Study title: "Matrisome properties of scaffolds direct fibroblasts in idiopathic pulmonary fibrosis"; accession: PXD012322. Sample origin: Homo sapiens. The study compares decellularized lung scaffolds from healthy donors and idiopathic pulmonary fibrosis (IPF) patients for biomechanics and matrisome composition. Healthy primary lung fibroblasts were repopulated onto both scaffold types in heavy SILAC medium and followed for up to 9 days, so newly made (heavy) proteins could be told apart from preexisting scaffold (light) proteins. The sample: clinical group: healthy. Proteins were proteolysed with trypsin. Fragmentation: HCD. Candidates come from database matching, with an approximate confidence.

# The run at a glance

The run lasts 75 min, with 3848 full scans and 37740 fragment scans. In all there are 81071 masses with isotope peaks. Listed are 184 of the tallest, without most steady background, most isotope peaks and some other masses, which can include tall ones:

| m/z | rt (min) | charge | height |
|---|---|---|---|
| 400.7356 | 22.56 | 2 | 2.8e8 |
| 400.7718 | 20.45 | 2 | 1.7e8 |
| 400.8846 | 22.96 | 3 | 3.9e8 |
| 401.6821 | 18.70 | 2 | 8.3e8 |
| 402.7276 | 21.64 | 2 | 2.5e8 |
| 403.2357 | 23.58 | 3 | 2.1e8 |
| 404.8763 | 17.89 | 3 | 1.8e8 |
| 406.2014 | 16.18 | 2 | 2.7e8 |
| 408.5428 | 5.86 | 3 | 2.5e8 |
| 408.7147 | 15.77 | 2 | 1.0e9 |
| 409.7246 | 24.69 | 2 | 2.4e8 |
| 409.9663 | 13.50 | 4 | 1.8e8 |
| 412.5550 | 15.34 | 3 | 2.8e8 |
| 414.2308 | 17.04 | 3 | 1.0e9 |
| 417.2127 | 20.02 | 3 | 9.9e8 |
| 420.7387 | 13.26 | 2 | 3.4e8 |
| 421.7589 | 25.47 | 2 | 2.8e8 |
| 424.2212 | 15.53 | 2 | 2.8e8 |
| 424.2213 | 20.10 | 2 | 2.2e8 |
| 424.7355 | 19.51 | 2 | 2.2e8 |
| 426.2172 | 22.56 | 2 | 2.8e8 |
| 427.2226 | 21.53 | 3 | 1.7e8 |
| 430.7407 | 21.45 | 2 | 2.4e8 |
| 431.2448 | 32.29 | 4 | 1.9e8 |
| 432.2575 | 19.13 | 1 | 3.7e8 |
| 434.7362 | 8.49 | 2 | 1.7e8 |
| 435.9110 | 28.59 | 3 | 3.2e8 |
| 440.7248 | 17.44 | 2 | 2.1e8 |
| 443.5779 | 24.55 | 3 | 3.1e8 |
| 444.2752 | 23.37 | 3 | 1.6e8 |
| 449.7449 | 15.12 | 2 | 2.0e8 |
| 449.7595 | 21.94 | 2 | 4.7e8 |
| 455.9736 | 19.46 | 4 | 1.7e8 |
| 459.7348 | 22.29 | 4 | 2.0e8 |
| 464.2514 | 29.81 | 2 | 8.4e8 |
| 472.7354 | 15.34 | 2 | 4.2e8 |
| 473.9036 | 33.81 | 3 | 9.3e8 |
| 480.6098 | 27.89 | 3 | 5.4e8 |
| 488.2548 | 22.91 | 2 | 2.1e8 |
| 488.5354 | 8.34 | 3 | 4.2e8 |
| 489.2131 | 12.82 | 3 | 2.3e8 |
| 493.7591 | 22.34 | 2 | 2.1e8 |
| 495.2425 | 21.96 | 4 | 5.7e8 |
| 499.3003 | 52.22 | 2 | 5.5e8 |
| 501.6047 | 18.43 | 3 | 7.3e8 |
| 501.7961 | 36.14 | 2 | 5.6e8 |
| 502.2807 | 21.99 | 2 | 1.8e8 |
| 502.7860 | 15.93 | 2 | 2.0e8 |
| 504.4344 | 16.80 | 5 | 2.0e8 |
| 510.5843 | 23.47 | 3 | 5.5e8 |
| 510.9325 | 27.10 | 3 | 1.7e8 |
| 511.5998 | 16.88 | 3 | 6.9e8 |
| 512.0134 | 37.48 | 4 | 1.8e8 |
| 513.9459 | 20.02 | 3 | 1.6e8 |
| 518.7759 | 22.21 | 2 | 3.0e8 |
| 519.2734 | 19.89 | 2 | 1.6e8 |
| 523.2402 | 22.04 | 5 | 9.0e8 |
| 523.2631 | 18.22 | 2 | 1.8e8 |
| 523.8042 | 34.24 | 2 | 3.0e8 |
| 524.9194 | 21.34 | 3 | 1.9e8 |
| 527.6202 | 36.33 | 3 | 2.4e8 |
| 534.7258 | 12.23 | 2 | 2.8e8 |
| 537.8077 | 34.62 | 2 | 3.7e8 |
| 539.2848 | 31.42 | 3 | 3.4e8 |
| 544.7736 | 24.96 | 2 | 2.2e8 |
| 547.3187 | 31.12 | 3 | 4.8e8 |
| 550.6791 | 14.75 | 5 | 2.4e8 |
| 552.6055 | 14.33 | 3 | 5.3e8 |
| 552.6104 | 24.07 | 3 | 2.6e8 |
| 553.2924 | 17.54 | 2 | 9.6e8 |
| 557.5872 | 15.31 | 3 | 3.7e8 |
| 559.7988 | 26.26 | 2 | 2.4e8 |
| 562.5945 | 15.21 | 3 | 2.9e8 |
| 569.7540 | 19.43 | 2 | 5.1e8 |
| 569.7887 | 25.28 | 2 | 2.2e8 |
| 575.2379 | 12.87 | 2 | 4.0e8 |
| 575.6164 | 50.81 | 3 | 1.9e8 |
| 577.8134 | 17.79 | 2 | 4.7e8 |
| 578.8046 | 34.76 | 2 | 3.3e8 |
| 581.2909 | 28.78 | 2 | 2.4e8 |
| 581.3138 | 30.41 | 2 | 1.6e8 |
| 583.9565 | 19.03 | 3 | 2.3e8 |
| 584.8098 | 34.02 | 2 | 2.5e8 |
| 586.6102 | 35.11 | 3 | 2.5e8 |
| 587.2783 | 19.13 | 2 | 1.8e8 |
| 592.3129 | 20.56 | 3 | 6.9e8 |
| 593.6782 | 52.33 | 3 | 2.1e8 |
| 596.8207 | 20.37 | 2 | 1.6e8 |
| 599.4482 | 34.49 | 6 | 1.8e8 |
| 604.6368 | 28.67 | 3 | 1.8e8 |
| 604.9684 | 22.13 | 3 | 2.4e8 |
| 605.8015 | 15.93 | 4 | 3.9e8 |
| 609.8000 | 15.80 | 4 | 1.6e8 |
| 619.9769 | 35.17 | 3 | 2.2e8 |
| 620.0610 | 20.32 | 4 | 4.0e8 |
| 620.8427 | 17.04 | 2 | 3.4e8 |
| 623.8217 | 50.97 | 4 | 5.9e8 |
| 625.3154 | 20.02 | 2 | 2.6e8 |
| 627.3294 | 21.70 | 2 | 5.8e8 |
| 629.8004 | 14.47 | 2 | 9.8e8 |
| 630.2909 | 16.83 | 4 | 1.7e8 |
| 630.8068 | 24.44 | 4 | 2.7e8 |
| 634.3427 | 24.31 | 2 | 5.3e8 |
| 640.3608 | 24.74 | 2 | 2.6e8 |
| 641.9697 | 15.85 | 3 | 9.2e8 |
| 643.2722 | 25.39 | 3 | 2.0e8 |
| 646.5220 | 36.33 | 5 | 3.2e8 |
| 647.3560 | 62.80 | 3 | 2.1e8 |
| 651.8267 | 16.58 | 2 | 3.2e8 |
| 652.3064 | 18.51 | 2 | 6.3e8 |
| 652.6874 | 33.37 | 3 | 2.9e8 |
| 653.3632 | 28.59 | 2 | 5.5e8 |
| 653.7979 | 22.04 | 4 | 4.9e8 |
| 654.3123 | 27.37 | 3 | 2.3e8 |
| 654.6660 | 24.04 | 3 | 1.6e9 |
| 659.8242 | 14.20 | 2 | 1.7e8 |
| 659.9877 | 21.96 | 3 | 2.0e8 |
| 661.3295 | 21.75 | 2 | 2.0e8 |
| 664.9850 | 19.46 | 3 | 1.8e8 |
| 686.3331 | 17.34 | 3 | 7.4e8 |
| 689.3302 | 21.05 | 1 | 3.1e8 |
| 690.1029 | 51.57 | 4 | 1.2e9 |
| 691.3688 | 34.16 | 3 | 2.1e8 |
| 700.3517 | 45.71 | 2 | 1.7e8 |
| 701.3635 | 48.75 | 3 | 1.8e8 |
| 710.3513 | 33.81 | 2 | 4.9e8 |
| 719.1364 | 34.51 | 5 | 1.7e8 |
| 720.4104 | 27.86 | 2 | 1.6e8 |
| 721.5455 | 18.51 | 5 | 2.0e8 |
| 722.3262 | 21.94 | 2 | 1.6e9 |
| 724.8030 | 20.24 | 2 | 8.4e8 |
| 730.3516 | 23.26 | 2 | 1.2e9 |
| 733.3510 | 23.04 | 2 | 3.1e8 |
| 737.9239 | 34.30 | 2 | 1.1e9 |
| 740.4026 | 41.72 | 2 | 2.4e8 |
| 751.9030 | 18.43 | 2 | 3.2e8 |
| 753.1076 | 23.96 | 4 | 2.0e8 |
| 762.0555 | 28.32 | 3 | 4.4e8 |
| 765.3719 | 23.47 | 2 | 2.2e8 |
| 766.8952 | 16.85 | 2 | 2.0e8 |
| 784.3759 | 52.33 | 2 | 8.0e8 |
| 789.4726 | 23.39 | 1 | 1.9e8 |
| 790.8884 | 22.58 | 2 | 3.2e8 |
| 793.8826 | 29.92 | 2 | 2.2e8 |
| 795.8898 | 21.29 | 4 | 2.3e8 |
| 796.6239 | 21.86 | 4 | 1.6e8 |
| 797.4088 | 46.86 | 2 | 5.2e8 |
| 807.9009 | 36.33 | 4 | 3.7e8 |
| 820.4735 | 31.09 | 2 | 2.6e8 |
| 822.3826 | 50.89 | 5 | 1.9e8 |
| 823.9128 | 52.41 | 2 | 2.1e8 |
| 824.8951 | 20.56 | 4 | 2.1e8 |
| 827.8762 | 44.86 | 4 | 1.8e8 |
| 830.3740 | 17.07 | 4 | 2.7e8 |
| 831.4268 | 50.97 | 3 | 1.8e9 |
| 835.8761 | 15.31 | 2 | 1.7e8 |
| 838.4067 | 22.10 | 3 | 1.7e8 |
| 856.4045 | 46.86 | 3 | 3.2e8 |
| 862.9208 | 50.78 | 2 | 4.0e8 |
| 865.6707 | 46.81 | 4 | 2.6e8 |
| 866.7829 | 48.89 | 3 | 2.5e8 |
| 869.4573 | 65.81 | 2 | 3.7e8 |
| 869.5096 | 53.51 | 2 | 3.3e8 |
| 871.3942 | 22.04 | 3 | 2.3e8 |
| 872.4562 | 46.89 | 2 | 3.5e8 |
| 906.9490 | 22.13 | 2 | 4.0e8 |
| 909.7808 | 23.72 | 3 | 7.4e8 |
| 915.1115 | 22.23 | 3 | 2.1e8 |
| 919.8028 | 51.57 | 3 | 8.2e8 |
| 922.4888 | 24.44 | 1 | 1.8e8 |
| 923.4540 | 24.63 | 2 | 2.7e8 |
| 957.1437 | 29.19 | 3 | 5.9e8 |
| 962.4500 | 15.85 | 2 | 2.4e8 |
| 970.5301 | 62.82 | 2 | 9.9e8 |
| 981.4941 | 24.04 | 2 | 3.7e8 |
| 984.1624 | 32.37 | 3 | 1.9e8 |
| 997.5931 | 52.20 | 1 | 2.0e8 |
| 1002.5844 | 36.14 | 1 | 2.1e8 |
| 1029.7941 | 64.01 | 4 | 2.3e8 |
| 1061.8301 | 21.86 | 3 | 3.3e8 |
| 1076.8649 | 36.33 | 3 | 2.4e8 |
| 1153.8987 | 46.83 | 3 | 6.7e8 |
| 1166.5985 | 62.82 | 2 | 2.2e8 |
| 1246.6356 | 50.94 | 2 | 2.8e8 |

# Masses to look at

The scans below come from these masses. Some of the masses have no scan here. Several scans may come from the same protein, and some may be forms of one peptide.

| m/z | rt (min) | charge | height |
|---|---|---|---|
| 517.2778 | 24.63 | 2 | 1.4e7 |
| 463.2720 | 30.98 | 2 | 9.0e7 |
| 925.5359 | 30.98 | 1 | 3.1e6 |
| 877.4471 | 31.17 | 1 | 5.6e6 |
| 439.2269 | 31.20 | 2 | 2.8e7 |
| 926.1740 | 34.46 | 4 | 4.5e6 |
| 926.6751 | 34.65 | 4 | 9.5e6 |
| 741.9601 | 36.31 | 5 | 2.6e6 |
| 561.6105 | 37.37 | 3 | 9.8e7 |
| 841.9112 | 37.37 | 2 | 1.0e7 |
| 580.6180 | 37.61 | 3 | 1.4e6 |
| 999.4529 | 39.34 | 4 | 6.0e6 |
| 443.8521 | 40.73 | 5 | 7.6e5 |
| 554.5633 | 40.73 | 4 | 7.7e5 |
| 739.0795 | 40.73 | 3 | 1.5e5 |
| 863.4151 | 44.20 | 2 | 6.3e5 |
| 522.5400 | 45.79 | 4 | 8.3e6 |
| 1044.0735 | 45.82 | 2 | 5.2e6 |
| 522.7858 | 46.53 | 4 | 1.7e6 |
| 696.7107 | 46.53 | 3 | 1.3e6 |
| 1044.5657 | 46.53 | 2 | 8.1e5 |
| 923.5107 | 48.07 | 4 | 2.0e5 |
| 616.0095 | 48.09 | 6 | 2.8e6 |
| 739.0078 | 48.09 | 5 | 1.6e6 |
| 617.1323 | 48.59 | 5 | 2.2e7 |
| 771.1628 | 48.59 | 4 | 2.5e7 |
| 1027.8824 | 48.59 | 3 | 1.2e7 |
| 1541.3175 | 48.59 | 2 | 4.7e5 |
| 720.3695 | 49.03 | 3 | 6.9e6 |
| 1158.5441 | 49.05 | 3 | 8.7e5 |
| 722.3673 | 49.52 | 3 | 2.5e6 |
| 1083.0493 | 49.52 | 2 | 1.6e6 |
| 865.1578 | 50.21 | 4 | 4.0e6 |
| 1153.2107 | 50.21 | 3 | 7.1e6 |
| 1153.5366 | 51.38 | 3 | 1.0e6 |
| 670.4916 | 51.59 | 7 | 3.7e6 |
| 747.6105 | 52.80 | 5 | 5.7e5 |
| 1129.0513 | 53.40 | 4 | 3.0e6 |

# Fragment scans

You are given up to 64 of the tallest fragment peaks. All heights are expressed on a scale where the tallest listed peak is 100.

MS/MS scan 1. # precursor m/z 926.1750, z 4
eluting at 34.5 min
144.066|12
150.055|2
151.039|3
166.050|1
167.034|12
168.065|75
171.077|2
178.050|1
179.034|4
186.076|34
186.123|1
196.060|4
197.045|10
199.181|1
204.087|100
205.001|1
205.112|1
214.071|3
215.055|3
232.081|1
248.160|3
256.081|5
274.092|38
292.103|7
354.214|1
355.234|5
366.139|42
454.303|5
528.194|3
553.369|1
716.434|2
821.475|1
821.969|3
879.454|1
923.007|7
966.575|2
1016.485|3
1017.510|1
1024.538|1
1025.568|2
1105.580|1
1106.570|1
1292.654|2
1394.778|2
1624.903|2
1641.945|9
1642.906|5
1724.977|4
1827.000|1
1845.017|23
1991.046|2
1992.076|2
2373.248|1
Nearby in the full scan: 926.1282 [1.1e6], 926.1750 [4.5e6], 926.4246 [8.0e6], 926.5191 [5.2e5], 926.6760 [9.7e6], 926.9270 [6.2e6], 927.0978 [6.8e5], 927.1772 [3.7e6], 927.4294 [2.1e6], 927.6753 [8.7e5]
Possible sequences: {"LLQVVYLHSNN[Glycan:HexNAc4Hex5Fuc1NeuAc1]ITK": 0.90}
Source protein: Biglycan (BGN, P21810)
Fragment ions: 144.07 -> HexNAc fragment; 168.07 -> HexNAc-2H2O; 186.08 -> HexNAc-H2O; 199.18 -> a2; 204.09 -> HexNAc; 248.16 -> y2; 274.09 -> NeuAc-H2O; 292.10 -> NeuAc; 355.23 -> b3; 366.14 -> HexHexNAc; 454.30 -> b4; 528.19 -> Hex2HexNAc; 553.37 -> b5; 716.43 -> b6; 821.48 -> Y0++; 923.01 -> Y1++; 966.58 -> b8; 1105.58 -> Y3++; 1394.78 -> b12; 1641.95 -> Y0; 1845.02 -> Y1

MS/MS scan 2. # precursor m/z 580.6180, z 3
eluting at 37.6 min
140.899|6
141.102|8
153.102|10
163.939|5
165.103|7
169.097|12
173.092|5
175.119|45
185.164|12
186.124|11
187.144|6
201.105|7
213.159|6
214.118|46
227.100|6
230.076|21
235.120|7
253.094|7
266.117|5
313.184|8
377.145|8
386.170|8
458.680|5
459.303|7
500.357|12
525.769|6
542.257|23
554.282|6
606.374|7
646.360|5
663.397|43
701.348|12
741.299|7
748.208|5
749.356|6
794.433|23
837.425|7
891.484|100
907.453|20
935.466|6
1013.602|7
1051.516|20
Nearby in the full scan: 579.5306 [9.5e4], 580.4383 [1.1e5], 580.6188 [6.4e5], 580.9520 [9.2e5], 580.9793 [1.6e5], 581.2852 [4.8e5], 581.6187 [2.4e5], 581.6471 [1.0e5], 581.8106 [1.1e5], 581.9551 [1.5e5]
Possible sequences: {"[Carbamidomethyl]-VGVNDFC[Carbamidomethyl]PMGFGVKR": 0.75}
Source protein: Biglycan (BGN, P21810), if the peptide is right
Fragment ions: 175.12 -> y1; 186.12 -> a2; 214.12 -> b2; 230.08 -> ND internal; 313.18 -> b3; 377.15 -> NDF internal; 459.30 -> y4; 542.26 -> b5; 606.37 -> y5; 646.36 -> y6-NH3; 663.40 -> y6; 794.43 -> y7; 891.48 -> y8; 1051.52 -> y9

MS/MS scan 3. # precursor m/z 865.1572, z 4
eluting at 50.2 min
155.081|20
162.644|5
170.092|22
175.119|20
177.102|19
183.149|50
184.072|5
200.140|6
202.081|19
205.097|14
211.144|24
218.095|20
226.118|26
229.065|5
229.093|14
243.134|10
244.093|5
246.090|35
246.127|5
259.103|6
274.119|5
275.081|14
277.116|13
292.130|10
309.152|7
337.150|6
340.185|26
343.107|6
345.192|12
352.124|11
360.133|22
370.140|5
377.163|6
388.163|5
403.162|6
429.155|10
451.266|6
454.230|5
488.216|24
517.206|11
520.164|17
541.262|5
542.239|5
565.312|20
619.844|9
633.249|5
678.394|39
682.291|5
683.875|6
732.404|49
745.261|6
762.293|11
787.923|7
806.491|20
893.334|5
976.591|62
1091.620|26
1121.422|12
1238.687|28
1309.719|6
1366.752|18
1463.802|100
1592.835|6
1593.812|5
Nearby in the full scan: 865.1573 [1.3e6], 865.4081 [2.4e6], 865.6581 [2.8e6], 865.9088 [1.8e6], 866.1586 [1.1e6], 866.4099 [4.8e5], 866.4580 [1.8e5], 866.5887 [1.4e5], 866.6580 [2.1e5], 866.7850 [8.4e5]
Possible sequences: {"NMNC[Carbamidomethyl]IEMGGNPLENSGFEPGAFDGLKLNYLR": 0.99}
Source protein: Biglycan (BGN, P21810)
Fragment ions: 155.08 -> PG internal; 175.12 -> y1; 177.10 -> GF-CO internal; 183.15 -> PL-CO internal; 184.07 -> NS-H2O internal; 202.08 -> NS internal; 205.10 -> GF internal; 211.14 -> PL internal; 218.10 -> a2; 226.12 -> PGA internal; 229.07 -> b2-NH3; 229.09 -> GGN internal; 243.13 -> IE internal; 244.09 -> EN internal; 246.09 -> b2; 259.10 -> NSG internal; 274.12 -> SGF-H2O internal; 275.08 -> NC[Carbamidomethyl] internal; 277.12 -> FE internal; 292.13 -> SGF internal; 340.19 -> PLE internal; 343.11 -> b3-NH3; 360.13 -> b3; 388.16 -> NC[Carbamidomethyl]I internal; 403.16 -> C[Carbamidomethyl]IE internal; 451.27 -> y3; 454.23 -> NPLE internal; 488.22 -> PGAFD internal; 517.21 -> NC[Carbamidomethyl]IE internal; 520.16 -> b4; 541.26 -> PLENS internal; 565.31 -> y4; 619.84 -> y10++; 633.25 -> b5; 678.39 -> y5; 683.88 -> y12++; 732.40 -> y13++; 745.26 -> b6-NH3; 762.29 -> b6; 787.92 -> y14-H2O++; 806.49 -> y6; 893.33 -> b7; 976.59 -> y8; 1091.62 -> y9; 1121.42 -> b10; 1238.69 -> y10; 1309.72 -> y11; 1366.75 -> y12; 1463.80 -> y13; 1592.84 -> y14

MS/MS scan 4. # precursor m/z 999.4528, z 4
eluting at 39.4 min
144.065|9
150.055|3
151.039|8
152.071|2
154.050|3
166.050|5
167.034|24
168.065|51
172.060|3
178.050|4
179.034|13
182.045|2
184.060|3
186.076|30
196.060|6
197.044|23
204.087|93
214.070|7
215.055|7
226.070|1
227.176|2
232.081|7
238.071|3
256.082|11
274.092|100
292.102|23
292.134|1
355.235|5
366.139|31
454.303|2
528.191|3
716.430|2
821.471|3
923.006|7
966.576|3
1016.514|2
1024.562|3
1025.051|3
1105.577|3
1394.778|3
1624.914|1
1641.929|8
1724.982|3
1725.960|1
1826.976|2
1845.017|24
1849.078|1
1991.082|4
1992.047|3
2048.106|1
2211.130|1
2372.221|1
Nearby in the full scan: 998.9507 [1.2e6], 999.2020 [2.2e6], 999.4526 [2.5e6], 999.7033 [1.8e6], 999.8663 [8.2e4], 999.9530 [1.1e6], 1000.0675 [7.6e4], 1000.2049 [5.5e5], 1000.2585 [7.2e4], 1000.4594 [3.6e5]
Possible sequences: {"LLQVVYLHSNN[Glycan:HexNAc4Hex5Fuc1NeuAc2]ITK via the M+2 peak": 0.90}
Source protein: Biglycan (BGN, P21810)
Fragment ions: 144.07 -> HexNAc fragment; 168.07 -> HexNAc-2H2O; 186.08 -> HexNAc-H2O; 204.09 -> HexNAc; 227.18 -> b2; 274.09 -> NeuAc-H2O; 292.10 -> NeuAc; 355.24 -> b3; 366.14 -> HexHexNAc; 454.30 -> b4; 528.19 -> Hex2HexNAc; 716.43 -> b6; 821.47 -> Y0++; 923.01 -> Y1++; 966.58 -> b8; 1105.58 -> Y3++; 1394.78 -> b12; 1641.93 -> Y0; 1845.02 -> Y1; 1991.08 -> Y1+Fuc; 2048.11 -> Y2

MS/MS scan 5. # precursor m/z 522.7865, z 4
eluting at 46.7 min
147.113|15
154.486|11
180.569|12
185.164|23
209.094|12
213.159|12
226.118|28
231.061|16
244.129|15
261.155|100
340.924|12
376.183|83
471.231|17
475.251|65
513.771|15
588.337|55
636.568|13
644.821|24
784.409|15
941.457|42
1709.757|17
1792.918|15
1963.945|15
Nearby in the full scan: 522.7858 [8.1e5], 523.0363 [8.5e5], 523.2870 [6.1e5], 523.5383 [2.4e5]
Possible sequences: {"DDFKGLQHLYALVLVN[Deamidated]NK": 0.85}
Source protein: Biglycan (BGN, P21810)
Fragment ions: 147.11 -> y1; 185.16 -> LV-CO internal; 213.16 -> LV internal; 231.06 -> b2; 244.13 -> y2-NH3; 261.16 -> y2; 376.18 -> y3; 471.23 -> b8++; 475.25 -> y4; 588.34 -> y5; 644.82 -> b11++; 941.46 -> b8

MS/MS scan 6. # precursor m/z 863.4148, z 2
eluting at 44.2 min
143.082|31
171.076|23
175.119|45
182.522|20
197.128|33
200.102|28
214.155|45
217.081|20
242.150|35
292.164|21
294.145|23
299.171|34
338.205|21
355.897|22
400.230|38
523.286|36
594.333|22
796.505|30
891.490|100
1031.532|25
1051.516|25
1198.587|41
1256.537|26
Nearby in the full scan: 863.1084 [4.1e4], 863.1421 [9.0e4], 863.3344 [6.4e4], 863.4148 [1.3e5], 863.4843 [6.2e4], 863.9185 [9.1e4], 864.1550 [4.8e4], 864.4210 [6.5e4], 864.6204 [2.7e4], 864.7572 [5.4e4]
Possible sequences: {"[Carbamyl]-VGVNDFC[Carbamidomethyl]PMGFGVKR": 0.80}
Source protein: Biglycan (BGN, P21810), if the peptide is right
Fragment ions: 143.08 -> b1; 175.12 -> y1; 200.10 -> b2; 299.17 -> b3; 891.49 -> y8; 1051.52 -> y9; 1198.59 -> y10

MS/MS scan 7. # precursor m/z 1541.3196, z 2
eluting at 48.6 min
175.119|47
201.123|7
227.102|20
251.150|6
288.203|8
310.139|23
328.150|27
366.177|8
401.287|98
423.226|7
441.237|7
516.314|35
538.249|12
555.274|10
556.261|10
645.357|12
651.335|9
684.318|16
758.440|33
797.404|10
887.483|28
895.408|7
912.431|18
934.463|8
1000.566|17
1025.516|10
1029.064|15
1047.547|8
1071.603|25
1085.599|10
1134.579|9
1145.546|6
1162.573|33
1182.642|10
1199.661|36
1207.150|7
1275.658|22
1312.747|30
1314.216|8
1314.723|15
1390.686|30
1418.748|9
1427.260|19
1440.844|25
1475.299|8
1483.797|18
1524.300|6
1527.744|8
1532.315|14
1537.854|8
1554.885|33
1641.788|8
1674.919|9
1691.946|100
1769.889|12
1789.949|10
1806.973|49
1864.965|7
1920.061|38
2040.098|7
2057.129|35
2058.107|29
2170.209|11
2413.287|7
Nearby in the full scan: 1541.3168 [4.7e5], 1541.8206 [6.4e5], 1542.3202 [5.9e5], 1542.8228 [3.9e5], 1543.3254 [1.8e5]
Possible sequences: {"DLPETLNELHLDHNKIQAIELEDLLR": 0.99}
Source protein: Biglycan (BGN, P21810)
Fragment ions: 175.12 -> y1; 201.12 -> a2; 227.10 -> PE internal; 251.15 -> LH internal; 288.20 -> y2; 310.14 -> PET-H2O internal; 328.15 -> PET internal; 366.18 -> HLD internal; 401.29 -> y3; 441.24 -> LPET internal; 516.31 -> y4; 538.25 -> b5-H2O; 555.27 -> PETLN internal; 556.26 -> b5; 645.36 -> y5; 651.34 -> b6-H2O; 684.32 -> PETLNE internal; 758.44 -> y6; 887.48 -> y7; 895.41 -> b8-NH3; 912.43 -> b8; 1000.57 -> y8; 1025.52 -> b9; 1029.06 -> y17++; 1071.60 -> y9; 1085.60 -> y18++; 1134.58 -> a10; 1145.55 -> b10-NH3; 1162.57 -> b10; 1182.64 -> y10-NH3; 1199.66 -> y10; 1207.15 -> y20++; 1275.66 -> b11; 1312.75 -> y11; 1314.22 -> y22++; 1314.72 -> y22++ M+1; 1390.69 -> b12; 1418.75 -> y24-NH3++; 1427.26 -> y24++; 1440.84 -> y12; 1475.30 -> y25-NH3++; 1483.80 -> y25++; 1527.74 -> b13; 1532.32 -> precursor-H2O++; 1537.85 -> y13-NH3; 1554.89 -> y13; 1641.79 -> b14; 1674.92 -> y14-NH3; 1691.95 -> y14; 1769.89 -> b15; 1789.95 -> y15-NH3; 1806.97 -> y15; 1864.97 -> b16-H2O; 1920.06 -> y16; 2040.10 -> y17-NH3; 2057.13 -> y17; 2170.21 -> y18; 2413.29 -> y20

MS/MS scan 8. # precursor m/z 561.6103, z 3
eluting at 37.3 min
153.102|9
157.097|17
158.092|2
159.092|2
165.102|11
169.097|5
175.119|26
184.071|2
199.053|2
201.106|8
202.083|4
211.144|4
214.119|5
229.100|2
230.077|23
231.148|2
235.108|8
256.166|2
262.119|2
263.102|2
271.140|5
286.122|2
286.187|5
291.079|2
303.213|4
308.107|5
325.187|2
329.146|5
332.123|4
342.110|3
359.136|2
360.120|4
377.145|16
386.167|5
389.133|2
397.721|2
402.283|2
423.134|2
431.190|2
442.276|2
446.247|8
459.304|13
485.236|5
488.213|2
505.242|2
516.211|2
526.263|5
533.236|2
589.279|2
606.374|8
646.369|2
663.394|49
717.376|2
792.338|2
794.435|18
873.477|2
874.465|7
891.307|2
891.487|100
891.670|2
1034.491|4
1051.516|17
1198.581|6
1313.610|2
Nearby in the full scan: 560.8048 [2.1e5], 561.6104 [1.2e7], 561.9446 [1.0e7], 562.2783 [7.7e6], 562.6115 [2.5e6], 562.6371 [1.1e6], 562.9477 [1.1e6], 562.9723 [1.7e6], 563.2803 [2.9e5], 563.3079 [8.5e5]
Possible sequences: {"VGVNDFC[Carbamidomethyl]PMGFGVKR": 0.99}
Source protein: Biglycan (BGN, P21810)
Fragment ions: 157.10 -> b2; 158.09 -> y1-NH3; 175.12 -> y1; 201.11 -> PM-CO internal; 202.08 -> ND-CO internal; 214.12 -> VN internal; 229.10 -> PM internal; 230.08 -> ND internal; 235.11 -> DF-CO internal; 256.17 -> b3; 262.12 -> GFG internal; 263.10 -> DF internal; 271.14 -> GVN internal; 286.12 -> PMG internal; 286.19 -> y2-NH3; 303.21 -> y2; 308.11 -> FC[Carbamidomethyl] internal; 329.15 -> VND internal; 377.15 -> NDF internal; 386.17 -> GVND internal; 389.13 -> C[Carbamidomethyl]PM internal; 397.72 -> y7++; 402.28 -> y3; 423.13 -> DFC[Carbamidomethyl] internal; 442.28 -> y4-NH3; 446.25 -> y8++; 459.30 -> y4; 485.24 -> b5; 526.26 -> y9++; 589.28 -> PMGFGV internal; 606.37 -> y5; 646.37 -> y6-NH3; 663.39 -> y6; 792.34 -> b7; 794.44 -> y7; 874.47 -> y8-NH3; 891.49 -> y8; 1034.49 -> y9-NH3; 1051.52 -> y9; 1198.58 -> y10; 1313.61 -> y11

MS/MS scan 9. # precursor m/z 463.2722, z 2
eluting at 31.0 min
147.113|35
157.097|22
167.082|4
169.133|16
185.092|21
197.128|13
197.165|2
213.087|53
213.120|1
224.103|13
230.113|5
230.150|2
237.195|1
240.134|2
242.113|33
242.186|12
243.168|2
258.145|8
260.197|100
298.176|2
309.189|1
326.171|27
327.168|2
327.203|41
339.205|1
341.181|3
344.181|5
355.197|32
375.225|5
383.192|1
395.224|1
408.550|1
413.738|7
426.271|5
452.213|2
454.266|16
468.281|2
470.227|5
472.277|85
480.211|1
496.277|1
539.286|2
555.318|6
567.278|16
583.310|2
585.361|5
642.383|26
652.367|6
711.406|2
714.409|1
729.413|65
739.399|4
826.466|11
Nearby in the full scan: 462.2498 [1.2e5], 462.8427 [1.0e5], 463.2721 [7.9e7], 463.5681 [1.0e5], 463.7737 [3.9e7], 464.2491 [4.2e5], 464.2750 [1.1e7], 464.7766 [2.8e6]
Possible sequences: {"VPSGLPDLK": 0.99}
Source protein: Biglycan (BGN, P21810)
Fragment ions: 147.11 -> y1; 157.10 -> PS-CO internal; 167.08 -> PS-H2O internal; 169.13 -> a2; 185.09 -> PS internal; 197.13 -> b2; 213.09 -> PD internal; 224.10 -> PSG-H2O internal; 240.13 -> SGL-H2O internal; 242.11 -> PSG internal; 242.19 -> y2-H2O; 243.17 -> y2-NH3; 258.15 -> SGL internal; 260.20 -> y2; 326.17 -> LPD internal; 341.18 -> b4; 355.20 -> PSGL internal; 375.23 -> y3; 383.19 -> GLPD internal; 413.74 -> y8++; 426.27 -> a5; 454.27 -> b5; 472.28 -> y4; 567.28 -> PSGLPD internal; 585.36 -> y5; 642.38 -> y6; 711.41 -> y7-H2O; 729.41 -> y7; 826.47 -> y8

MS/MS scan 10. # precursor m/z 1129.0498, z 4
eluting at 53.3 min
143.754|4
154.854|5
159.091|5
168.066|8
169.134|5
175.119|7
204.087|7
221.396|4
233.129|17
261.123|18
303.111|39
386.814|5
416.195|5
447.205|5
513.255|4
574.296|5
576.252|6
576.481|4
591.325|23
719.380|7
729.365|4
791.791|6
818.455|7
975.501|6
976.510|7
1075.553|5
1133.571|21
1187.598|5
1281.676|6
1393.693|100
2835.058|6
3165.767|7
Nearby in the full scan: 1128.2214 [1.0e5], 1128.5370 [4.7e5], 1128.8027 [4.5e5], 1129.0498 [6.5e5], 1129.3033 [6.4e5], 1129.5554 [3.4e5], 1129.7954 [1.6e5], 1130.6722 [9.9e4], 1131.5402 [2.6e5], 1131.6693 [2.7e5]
Possible sequences: {"VGVNDFC[Carbamidomethyl]PMGFGVKRAYYN[Deamidated]GISLFNNPVPYWEVQPATFR via the M+2 peak": 0.35, "VGVNDFC[Carbamidomethyl]PMGFGVKRAYYNGISLFN[Deamidated]NPVPYWEVQPATFR via the M+2 peak": 0.05, "VGVN[Deamidated]DFC[Carbamidomethyl]PMGFGVKRAYYNGISLFNNPVPYWEVQPATFR via the M+2 peak": 0.05, "VGVNDFC[Carbamidomethyl]PMGFGVKRAYYNGISLFNN[Deamidated]PVPYWEVQPATFR via the M+2 peak": 0.05}
Source protein: Biglycan (BGN, P21810), if the peptide is right
Fragment ions for the first candidate: 159.09 -> imm. W; 175.12 -> y1; 233.13 -> PY-CO internal; 261.12 -> PY internal; 447.21 -> PYW internal; 574.30 -> y5-NH3; 591.33 -> y5; 719.38 -> y6; 818.46 -> y7; 1133.57 -> y9; 1393.69 -> y11

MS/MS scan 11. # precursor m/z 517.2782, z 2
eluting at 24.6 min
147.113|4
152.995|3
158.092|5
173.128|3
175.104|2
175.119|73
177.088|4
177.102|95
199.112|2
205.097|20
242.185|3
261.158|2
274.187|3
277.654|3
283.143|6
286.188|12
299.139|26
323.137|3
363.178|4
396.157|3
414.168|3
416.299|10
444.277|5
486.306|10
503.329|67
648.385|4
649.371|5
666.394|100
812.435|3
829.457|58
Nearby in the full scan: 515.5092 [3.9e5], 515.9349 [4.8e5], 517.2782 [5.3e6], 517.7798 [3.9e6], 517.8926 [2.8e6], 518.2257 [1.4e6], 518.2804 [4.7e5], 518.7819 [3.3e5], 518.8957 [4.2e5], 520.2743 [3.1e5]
Possible sequences: {"GFYYSLKR": 0.99}
Source protein: Microfibril-associated glycoprotein 4 (MFAP4, P55083)
Fragment ions: 158.09 -> y1-NH3; 175.12 -> y1; 177.10 -> a2; 205.10 -> b2; 242.19 -> LK internal; 286.19 -> y2-NH3; 396.16 -> YYS-H2O internal; 414.17 -> YYS internal; 416.30 -> y3; 486.31 -> y4-NH3; 503.33 -> y4; 648.39 -> y5-H2O; 649.37 -> y5-NH3; 666.39 -> y5; 812.44 -> y6-NH3; 829.46 -> y6

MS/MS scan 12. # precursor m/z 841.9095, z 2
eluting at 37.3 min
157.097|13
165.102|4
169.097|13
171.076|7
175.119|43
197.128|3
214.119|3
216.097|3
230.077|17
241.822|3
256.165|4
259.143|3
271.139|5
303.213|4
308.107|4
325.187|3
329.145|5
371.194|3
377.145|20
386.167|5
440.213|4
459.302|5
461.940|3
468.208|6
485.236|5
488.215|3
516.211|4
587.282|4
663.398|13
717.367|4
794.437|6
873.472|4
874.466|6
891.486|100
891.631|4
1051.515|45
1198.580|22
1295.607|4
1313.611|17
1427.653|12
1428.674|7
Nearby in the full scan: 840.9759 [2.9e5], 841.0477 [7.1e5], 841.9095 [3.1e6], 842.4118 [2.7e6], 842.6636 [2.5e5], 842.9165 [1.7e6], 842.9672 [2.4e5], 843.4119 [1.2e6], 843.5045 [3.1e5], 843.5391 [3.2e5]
Same neutral mass as scan 8, at another charge and at about the same time. Recurring here: that scan's y2, y4, y6, y7, y8, y9, y10 and y11.
Possible sequences: {"VGVNDFC[Carbamidomethyl]PMGFGVKR": 0.99}
Source protein: Biglycan (BGN, P21810)
Fragment ions: 157.10 -> b2; 175.12 -> y1; 214.12 -> VN internal; 230.08 -> ND internal; 256.17 -> b3; 271.14 -> GVN internal; 303.21 -> y2; 308.11 -> FC[Carbamidomethyl] internal; 329.15 -> VND internal; 377.15 -> NDF internal; 386.17 -> GVND internal; 459.30 -> y4; 468.21 -> b5-NH3; 485.24 -> b5; 663.40 -> y6; 794.44 -> y7; 874.47 -> y8-NH3; 891.49 -> y8; 1051.52 -> y9; 1198.58 -> y10; 1295.61 -> y11-H2O; 1313.61 -> y11; 1427.65 -> y12

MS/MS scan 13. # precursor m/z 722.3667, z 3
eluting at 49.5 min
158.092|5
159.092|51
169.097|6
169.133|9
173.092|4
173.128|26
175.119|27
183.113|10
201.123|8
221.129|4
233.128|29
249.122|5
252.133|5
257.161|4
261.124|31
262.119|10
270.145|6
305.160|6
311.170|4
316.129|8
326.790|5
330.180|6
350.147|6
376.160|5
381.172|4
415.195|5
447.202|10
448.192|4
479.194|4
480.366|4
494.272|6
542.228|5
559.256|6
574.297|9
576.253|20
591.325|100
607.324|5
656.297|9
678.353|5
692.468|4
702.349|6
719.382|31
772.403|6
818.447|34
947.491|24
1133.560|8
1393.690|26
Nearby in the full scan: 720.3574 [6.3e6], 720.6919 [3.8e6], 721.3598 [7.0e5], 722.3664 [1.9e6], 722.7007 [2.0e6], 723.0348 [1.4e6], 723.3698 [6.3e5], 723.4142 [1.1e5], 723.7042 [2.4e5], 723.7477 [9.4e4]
Possible sequences: {"SLFNNPVPYWEVQPATFR": 0.99}
Source protein: Biglycan (BGN, P21810)
Fragment ions: 158.09 -> y1-NH3; 159.09 -> imm. W; 169.10 -> PA internal; 173.09 -> AT internal; 173.13 -> a2; 175.12 -> y1; 183.11 -> b2-H2O; 201.12 -> b2; 221.13 -> TF-CO internal; 233.13 -> PY-CO internal; 249.12 -> TF internal; 252.13 -> PAT-H2O internal; 261.12 -> PY internal; 262.12 -> FN internal; 270.15 -> PAT internal; 305.16 -> y2-NH3; 311.17 -> NPV internal; 316.13 -> WE internal; 330.18 -> b3-H2O; 350.15 -> YW internal; 376.16 -> FNN internal; 415.20 -> WEV internal; 447.20 -> PYW internal; 479.19 -> YWE internal; 494.27 -> y4; 559.26 -> b5-NH3; 574.30 -> y5-NH3; 591.33 -> y5; 656.30 -> b6-NH3; 702.35 -> y6-NH3; 719.38 -> y6; 772.40 -> b7; 818.45 -> y7; 947.49 -> y8; 1133.56 -> y9; 1393.69 -> y11

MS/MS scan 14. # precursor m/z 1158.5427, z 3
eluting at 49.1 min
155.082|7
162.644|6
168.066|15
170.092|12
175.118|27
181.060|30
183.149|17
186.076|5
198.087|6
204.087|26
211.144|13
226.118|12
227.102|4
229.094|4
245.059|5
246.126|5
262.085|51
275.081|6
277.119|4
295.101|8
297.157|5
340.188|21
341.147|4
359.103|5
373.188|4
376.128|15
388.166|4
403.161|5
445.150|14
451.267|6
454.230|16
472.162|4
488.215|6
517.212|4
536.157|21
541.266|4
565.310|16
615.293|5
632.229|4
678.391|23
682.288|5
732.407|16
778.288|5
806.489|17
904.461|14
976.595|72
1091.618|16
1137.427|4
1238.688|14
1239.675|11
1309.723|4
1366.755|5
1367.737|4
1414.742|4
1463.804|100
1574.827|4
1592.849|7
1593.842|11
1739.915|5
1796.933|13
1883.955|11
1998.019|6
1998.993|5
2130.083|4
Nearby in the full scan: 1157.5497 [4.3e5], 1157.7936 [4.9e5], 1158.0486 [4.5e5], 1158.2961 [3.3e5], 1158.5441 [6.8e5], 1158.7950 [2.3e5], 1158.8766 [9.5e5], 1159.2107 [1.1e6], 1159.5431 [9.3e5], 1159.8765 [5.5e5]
Relative to scan 3, the neutral mass is about 16.01 Da heavier. Recurring here: scan 3's y8, y9, y10, y11, y12, y13, y13++ and y14. Shifted by that mass: that scan's b4 to 536.16, b6 to 778.29, b10 to 1137.43.
Possible sequences: {"NM[Oxidation]NC[Carbamidomethyl]IEMGGNPLENSGFEPGAFDGLKLNYLR": 0.99}
Source protein: Biglycan (BGN, P21810)
Fragment ions: 155.08 -> PG internal; 175.12 -> y1; 183.15 -> PL-CO internal; 198.09 -> b2-CH4SO; 211.14 -> PL internal; 226.12 -> PGA internal; 227.10 -> EP internal; 229.09 -> GGN internal; 245.06 -> b2-NH3; 262.09 -> b2; 275.08 -> NC[Carbamidomethyl] internal; 277.12 -> FE internal; 340.19 -> PLE internal; 359.10 -> b3-NH3; 373.19 -> PGAF internal; 376.13 -> b3; 388.17 -> NC[Carbamidomethyl]I internal; 451.27 -> y3; 454.23 -> NPLE internal; 472.16 -> b4-CH4SO; 488.22 -> PGAFD internal; 517.21 -> NC[Carbamidomethyl]IE internal; 536.16 -> b4; 541.27 -> PLENS internal; 565.31 -> y4; 632.23 -> b5-NH3; 678.39 -> y5; 732.41 -> y13++; 778.29 -> b6; 806.49 -> y6; 976.60 -> y8; 1091.62 -> y9; 1137.43 -> b10; 1238.69 -> y10; 1309.72 -> y11; 1366.76 -> y12; 1463.80 -> y13; 1574.83 -> y14-H2O; 1592.85 -> y14; 1593.84 -> y14 M+1; 1739.92 -> y15; 1796.93 -> y16; 1883.96 -> y17; 1998.02 -> y18

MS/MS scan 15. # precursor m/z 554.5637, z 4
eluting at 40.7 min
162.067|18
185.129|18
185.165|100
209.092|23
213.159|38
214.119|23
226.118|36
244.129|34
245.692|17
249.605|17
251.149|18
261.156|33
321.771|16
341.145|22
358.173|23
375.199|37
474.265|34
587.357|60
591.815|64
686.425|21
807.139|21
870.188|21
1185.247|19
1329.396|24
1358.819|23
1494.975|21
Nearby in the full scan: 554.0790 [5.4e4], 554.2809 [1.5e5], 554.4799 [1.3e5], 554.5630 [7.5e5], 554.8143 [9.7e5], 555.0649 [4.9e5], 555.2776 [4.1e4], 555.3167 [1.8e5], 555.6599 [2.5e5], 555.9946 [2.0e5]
Possible sequences: {"KDDFKGLQHLYALVLVNNK": 0.90}
Source protein: Biglycan (BGN, P21810)
Fragment ions: 185.13 -> AL internal; 185.17 -> LV-CO internal; 213.16 -> LV internal; 214.12 -> VN internal; 226.12 -> b2-H2O; 244.13 -> b2; 251.15 -> HL internal; 261.16 -> y2; 341.15 -> b3-H2O; 358.17 -> y3-NH3; 375.20 -> y3; 474.27 -> y4; 587.36 -> y5; 591.82 -> b10++; 686.43 -> y6

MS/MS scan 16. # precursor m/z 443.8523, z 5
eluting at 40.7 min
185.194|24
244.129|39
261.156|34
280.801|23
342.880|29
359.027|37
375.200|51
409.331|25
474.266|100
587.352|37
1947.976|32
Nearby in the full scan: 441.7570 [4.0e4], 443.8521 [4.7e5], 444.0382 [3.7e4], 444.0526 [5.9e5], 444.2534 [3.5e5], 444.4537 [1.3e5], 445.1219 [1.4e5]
The same neutral mass as scan 15, in a different charge state and at about the same time. Shared peaks include that scan's b2, y2, y3, y4 and y5.
Possible sequences: {"KDDFKGLQHLYALVLVNNK": 0.90}
Source protein: Biglycan (BGN, P21810)
Fragment ions: 244.13 -> b2; 261.16 -> y2; 375.20 -> y3; 474.27 -> y4; 587.35 -> y5

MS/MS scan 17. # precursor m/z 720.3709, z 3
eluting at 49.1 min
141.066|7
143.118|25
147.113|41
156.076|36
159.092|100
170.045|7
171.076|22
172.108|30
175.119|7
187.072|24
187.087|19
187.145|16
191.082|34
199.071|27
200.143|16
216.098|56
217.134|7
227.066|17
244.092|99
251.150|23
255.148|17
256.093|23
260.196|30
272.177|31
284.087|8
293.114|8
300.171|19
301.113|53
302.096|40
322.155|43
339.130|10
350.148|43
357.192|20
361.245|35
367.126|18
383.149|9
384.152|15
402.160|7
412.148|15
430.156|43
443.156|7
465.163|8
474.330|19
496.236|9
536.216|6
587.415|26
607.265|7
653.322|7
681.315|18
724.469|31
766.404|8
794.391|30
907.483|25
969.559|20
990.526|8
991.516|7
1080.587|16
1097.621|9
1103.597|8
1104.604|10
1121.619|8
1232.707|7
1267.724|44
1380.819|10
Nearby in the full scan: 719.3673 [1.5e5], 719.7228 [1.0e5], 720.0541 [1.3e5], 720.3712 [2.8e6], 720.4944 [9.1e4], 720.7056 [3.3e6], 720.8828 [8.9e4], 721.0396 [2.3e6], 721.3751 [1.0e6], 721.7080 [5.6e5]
Possible sequences: {"[Carbamidomethyl]-ADGEYWLGLQNMHLLTLK": 0.75}
Source protein: Microfibril-associated glycoprotein 4 (MFAP4, P55083), if the peptide is right
Fragment ions: 147.11 -> y1; 159.09 -> imm. W; 187.07 -> GE internal; 216.10 -> a2; 244.09 -> b2; 251.15 -> HL internal; 260.20 -> y2; 272.18 -> WL-CO internal; 293.11 -> EY internal; 300.17 -> WL internal; 301.11 -> b3; 322.16 -> YW-CO internal; 350.15 -> YW internal; 357.19 -> WLG internal; 361.25 -> y3; 383.15 -> NMH internal; 402.16 -> a4; 412.15 -> b4-H2O; 430.16 -> b4; 465.16 -> DGEY internal; 474.33 -> y4; 496.24 -> NMHL internal; 536.22 -> GEYW internal; 587.42 -> y5; 724.47 -> y6; 969.56 -> y8; 1080.59 -> y9-NH3; 1097.62 -> y9; 1267.72 -> y11; 1380.82 -> y12

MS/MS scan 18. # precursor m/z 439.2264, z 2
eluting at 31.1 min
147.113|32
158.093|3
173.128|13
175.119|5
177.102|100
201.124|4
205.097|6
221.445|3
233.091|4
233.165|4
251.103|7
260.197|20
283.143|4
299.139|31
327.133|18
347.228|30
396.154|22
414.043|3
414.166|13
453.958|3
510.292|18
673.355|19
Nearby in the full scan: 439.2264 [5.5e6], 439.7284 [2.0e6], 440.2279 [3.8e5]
Compared with scan 11, this peptide measures about 156.10 Da lighter. Recurring here: scan 11's b2. Moved by the same mass: that scan's y3 to 260.20 (y2 here), y4 to 347.23 (y3 here), y5 to 510.29 (y4 here), y6 to 673.36 (y5 here).
Possible sequences: {"GFYYSLK": 0.99}
Source protein: Microfibril-associated glycoprotein 4 (MFAP4, P55083)
Fragment ions: 147.11 -> y1; 173.13 -> SL-CO internal; 177.10 -> a2; 201.12 -> SL internal; 205.10 -> b2; 233.09 -> YS-H2O internal; 251.10 -> YS internal; 260.20 -> y2; 299.14 -> YY-CO internal; 327.13 -> YY internal; 347.23 -> y3; 396.15 -> YYS-H2O internal; 414.17 -> YYS internal; 510.29 -> y4; 673.36 -> y5

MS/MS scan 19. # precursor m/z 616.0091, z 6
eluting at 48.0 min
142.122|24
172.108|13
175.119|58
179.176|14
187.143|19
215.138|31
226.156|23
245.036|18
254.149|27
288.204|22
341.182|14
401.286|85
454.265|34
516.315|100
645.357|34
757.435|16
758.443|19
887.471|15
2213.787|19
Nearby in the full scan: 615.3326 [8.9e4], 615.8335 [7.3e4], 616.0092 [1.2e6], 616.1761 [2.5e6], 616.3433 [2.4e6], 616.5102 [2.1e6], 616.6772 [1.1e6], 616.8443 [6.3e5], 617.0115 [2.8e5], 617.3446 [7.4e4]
Against scan 7, this peptide measures about 609.39 Da heavier. Recurring here: scan 7's y1, y2, y3, y4, y5 and y6.
Possible sequences: {"LTGIPKDLPETLNELHLDHNKIQAIELEDLLR": 0.90}
Source protein: Biglycan (BGN, P21810)
Fragment ions: 175.12 -> y1; 187.14 -> a2; 215.14 -> b2; 226.16 -> PK internal; 254.15 -> b3-H2O; 288.20 -> y2; 341.18 -> PKD internal; 401.29 -> y3; 454.27 -> IPKD internal; 516.32 -> y4; 645.36 -> y5; 758.44 -> y6

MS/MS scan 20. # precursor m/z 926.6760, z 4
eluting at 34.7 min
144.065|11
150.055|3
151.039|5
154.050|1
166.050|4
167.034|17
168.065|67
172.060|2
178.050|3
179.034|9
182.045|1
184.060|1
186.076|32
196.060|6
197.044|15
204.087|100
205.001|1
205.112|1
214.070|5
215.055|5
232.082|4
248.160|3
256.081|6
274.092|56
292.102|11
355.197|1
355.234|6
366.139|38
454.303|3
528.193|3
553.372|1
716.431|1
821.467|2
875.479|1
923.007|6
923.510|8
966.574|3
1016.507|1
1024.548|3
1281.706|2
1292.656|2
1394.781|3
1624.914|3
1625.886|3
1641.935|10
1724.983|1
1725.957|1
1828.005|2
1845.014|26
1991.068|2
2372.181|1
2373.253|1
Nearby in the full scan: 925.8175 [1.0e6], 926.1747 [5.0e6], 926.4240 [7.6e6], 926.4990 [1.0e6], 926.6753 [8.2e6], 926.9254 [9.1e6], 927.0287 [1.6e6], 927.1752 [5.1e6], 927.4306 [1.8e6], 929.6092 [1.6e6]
Possible sequences: {"LLQVVYLHSNN[Glycan:HexNAc4Hex5Fuc1NeuAc1]ITK via the M+2 peak": 0.90}
Source protein: Biglycan (BGN, P21810)
Fragment ions: 144.07 -> HexNAc fragment; 168.07 -> HexNAc-2H2O; 186.08 -> HexNAc-H2O; 204.09 -> HexNAc; 248.16 -> y2; 274.09 -> NeuAc-H2O; 292.10 -> NeuAc; 355.23 -> b3; 366.14 -> HexHexNAc; 454.30 -> b4; 528.19 -> Hex2HexNAc; 553.37 -> b5; 716.43 -> b6; 821.47 -> Y0++; 923.01 -> Y1++; 923.51 -> Y1++ M+1; 966.57 -> b8; 1024.55 -> Y2++; 1281.71 -> b11; 1394.78 -> b12; 1641.94 -> Y0; 1845.01 -> Y1; 1991.07 -> Y1+Fuc; 2372.18 -> Y4

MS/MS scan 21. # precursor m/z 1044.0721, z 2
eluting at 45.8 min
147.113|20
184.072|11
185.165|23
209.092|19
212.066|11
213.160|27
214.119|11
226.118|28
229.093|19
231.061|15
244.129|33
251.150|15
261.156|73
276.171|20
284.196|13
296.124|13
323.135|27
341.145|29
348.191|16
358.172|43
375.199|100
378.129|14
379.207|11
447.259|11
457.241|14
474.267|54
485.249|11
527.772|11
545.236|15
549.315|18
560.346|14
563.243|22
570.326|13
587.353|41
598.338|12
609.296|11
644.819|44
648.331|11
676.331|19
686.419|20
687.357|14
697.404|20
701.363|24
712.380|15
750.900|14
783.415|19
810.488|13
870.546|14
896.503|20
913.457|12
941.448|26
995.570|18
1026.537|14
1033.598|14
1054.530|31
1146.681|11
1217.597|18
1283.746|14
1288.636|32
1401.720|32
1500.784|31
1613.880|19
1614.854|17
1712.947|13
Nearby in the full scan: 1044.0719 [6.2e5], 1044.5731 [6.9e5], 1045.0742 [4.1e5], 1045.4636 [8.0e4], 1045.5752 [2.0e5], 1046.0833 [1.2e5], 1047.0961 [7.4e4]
Compared with scan 5, this peptide measures about 0.99 Da lighter. The peaks in common include scan 5's b2, b8, b11++, y1 and y2. Shifted by that mass: scan 5's y3 to 375.20, y4 to 474.27, y5 to 587.35.
Possible sequences: {"DDFKGLQHLYALVLVNNK": 0.99}
Source protein: Biglycan (BGN, P21810)
Fragment ions: 147.11 -> y1; 185.17 -> LV-CO internal; 213.16 -> LV internal; 214.12 -> VN internal; 229.09 -> NN internal; 231.06 -> b2; 244.13 -> y2-NH3; 251.15 -> HL internal; 261.16 -> y2; 276.17 -> FK internal; 284.20 -> ALV internal; 348.19 -> LYA internal; 358.17 -> y3-NH3; 375.20 -> y3; 378.13 -> b3; 379.21 -> LQH internal; 447.26 -> YALV internal; 457.24 -> y4-NH3; 474.27 -> y4; 485.25 -> HLYA internal; 527.77 -> b9++; 545.24 -> b5-H2O; 563.24 -> b5; 570.33 -> y5-NH3; 587.35 -> y5; 609.30 -> b10++; 644.82 -> b11++; 648.33 -> a6; 676.33 -> b6; 686.42 -> y6; 701.36 -> b12++; 750.90 -> b13++; 870.55 -> y8; 913.46 -> a8; 941.45 -> b8; 1026.54 -> a9; 1033.60 -> y9; 1054.53 -> b9; 1146.68 -> y10; 1217.60 -> b10; 1283.75 -> y11; 1288.64 -> b11; 1401.72 -> b12; 1500.78 -> b13; 1613.88 -> b14; 1712.95 -> b15

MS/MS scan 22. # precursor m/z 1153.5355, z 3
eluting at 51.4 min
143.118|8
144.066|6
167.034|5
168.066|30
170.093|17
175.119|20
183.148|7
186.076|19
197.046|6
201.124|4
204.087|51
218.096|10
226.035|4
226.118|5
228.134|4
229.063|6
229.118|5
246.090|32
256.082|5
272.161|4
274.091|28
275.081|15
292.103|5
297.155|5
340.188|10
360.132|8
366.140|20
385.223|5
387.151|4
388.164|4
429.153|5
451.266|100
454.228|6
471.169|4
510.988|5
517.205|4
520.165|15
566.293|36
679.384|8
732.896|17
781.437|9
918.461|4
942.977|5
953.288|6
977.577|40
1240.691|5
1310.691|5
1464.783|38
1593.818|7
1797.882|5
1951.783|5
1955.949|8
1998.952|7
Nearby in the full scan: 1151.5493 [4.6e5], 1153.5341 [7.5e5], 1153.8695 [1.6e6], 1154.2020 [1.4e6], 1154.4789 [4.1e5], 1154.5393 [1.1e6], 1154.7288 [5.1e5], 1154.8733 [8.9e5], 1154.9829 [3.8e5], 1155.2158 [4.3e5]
Compared with scan 3, this peptide measures about 0.98 Da heavier. The peaks in common include scan 3's b2, b3, b4, y1 and y3. Moved by the same mass, divided by the ion's charge: scan 3's y4 to 566.29, y5 to 679.38, y8 to 977.58, y13 to 1464.78, y13++ to 732.90.
Possible sequences: {"NMNC[Carbamidomethyl]IEMGGNPLENSGFEPGAFDGLKLN[Deamidated]YLR": 0.90}
Source protein: Biglycan (BGN, P21810)
Fragment ions: 175.12 -> y1; 201.12 -> LN[Deamidated]-CO internal; 218.10 -> a2; 226.12 -> PGA internal; 229.06 -> b2-NH3; 229.12 -> LN[Deamidated] internal; 246.09 -> b2; 275.08 -> NC[Carbamidomethyl] internal; 340.19 -> PLE internal; 360.13 -> b3; 388.16 -> NC[Carbamidomethyl]I internal; 451.27 -> y3; 454.23 -> NPLE internal; 517.21 -> NC[Carbamidomethyl]IE internal; 520.17 -> b4; 566.29 -> y4; 679.38 -> y5; 732.90 -> y13++; 942.98 -> y17++; 977.58 -> y8; 1464.78 -> y13; 1593.82 -> y14

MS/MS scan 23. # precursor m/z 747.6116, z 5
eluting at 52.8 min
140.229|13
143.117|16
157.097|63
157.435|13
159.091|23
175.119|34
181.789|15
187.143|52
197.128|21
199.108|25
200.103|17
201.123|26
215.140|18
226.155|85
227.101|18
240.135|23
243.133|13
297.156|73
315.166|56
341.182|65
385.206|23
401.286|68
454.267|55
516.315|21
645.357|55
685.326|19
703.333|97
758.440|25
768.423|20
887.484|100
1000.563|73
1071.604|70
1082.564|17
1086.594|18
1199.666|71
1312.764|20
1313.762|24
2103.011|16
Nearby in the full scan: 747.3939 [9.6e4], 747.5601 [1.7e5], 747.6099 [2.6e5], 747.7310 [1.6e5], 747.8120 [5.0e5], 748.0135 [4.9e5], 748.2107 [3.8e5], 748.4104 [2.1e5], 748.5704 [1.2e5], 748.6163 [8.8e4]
Possible sequences: {"[Carbamyl]-LTGIPKDLPETLNELHLDHNKIQAIELEDLLR": 0.40}
Source protein: Biglycan (BGN, P21810), if the peptide is right
Fragment ions: 157.10 -> b1; 175.12 -> y1; 187.14 -> TL-CO internal; 197.13 -> TL-H2O internal; 199.11 -> PE-CO internal; 200.10 -> QA internal; 215.14 -> TL internal; 226.16 -> PK internal; 227.10 -> PE internal; 240.14 -> b2-H2O; 243.13 -> EL internal; 297.16 -> b3-H2O; 315.17 -> b3; 341.18 -> PKD internal; 401.29 -> y3; 454.27 -> IPKD internal; 516.32 -> y4; 645.36 -> y5; 758.44 -> y6; 768.42 -> b7; 887.48 -> y7; 1000.56 -> y8; 1071.60 -> y9; 1199.67 -> y10

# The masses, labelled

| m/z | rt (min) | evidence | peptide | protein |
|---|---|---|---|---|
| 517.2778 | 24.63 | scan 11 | GFYYSLKR | MFAP4 |
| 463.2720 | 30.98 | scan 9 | VPSGLPDLK | BGN |
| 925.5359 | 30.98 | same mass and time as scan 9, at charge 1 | VPSGLPDLK | BGN |
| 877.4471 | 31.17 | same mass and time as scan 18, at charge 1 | GFYYSLK | MFAP4 |
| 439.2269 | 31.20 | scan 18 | GFYYSLK | MFAP4 |
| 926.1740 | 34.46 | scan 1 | LLQVVYLHSNN[Glycan:HexNAc4Hex5Fuc1NeuAc1]ITK | BGN |
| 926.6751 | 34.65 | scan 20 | LLQVVYLHSNN[Glycan:HexNAc4Hex5Fuc1NeuAc1]ITK via the M+2 peak | BGN |
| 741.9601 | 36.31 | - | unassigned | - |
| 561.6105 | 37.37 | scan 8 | VGVNDFC[Carbamidomethyl]PMGFGVKR | BGN |
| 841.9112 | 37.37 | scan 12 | VGVNDFC[Carbamidomethyl]PMGFGVKR | BGN |
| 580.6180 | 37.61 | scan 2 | [Carbamidomethyl]-VGVNDFC[Carbamidomethyl]PMGFGVKR (uncertain) | BGN, if the peptide is right |
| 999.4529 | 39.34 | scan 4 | LLQVVYLHSNN[Glycan:HexNAc4Hex5Fuc1NeuAc2]ITK via the M+2 peak | BGN |
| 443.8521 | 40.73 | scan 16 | KDDFKGLQHLYALVLVNNK | BGN |
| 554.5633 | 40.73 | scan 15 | KDDFKGLQHLYALVLVNNK | BGN |
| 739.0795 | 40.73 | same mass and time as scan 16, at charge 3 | KDDFKGLQHLYALVLVNNK | BGN |
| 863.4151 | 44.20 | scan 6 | [Carbamyl]-VGVNDFC[Carbamidomethyl]PMGFGVKR (uncertain) | BGN, if the peptide is right |
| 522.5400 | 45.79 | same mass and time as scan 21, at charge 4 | DDFKGLQHLYALVLVNNK | BGN |
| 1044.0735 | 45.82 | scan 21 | DDFKGLQHLYALVLVNNK | BGN |
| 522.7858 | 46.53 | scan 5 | DDFKGLQHLYALVLVN[Deamidated]NK | BGN |
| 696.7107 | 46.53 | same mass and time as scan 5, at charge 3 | DDFKGLQHLYALVLVN[Deamidated]NK | BGN |
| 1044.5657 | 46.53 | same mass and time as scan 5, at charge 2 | DDFKGLQHLYALVLVN[Deamidated]NK | BGN |
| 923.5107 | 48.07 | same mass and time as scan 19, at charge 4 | LTGIPKDLPETLNELHLDHNKIQAIELEDLLR | BGN |
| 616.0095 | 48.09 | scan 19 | LTGIPKDLPETLNELHLDHNKIQAIELEDLLR | BGN |
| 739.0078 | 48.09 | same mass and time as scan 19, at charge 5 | LTGIPKDLPETLNELHLDHNKIQAIELEDLLR | BGN |
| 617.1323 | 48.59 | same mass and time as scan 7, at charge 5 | DLPETLNELHLDHNKIQAIELEDLLR | BGN |
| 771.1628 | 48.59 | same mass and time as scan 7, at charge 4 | DLPETLNELHLDHNKIQAIELEDLLR | BGN |
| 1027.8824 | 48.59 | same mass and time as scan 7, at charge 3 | DLPETLNELHLDHNKIQAIELEDLLR | BGN |
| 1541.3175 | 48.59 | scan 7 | DLPETLNELHLDHNKIQAIELEDLLR | BGN |
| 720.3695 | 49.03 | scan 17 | [Carbamidomethyl]-ADGEYWLGLQNMHLLTLK (uncertain) | MFAP4, if the peptide is right |
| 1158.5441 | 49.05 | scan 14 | NM[Oxidation]NC[Carbamidomethyl]IEMGGNPLENSGFEPGAFDGLKLNYLR | BGN |
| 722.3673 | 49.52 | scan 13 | SLFNNPVPYWEVQPATFR | BGN |
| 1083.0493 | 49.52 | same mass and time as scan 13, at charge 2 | SLFNNPVPYWEVQPATFR | BGN |
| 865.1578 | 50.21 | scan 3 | NMNC[Carbamidomethyl]IEMGGNPLENSGFEPGAFDGLKLNYLR | BGN |
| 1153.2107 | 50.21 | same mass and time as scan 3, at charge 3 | NMNC[Carbamidomethyl]IEMGGNPLENSGFEPGAFDGLKLNYLR | BGN |
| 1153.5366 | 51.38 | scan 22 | NMNC[Carbamidomethyl]IEMGGNPLENSGFEPGAFDGLKLN[Deamidated]YLR | BGN |
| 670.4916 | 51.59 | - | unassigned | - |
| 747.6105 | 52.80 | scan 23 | [Carbamyl]-LTGIPKDLPETLNELHLDHNKIQAIELEDLLR (only a guess) | BGN, if the peptide is right |
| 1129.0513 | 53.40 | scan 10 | VGVNDFC[Carbamidomethyl]PMGFGVKRAYYN[Deamidated]GISLFNNPVPYWEVQPATFR via the M+2 peak (only a guess) | BGN, if the peptide is right |

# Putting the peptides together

- Scans 1, 3, 4, 5, 7, 8, 9, 12, 13, 14, 15, 16, 19, 20, 21 and 22: 9 peptides of Biglycan (BGN, P21810). These scans cover residues 107-125, 184-214, 220-251, 292-329 and 336-353 of its 368 residues. Scans 2, 6, 10 and 23 may belong here too.
- Scans 11 and 18: 2 peptides of Microfibril-associated glycoprotein 4 (MFAP4, P55083). These scans cover residues 240-247 of its 255 residues. Scan 17 may belong here too.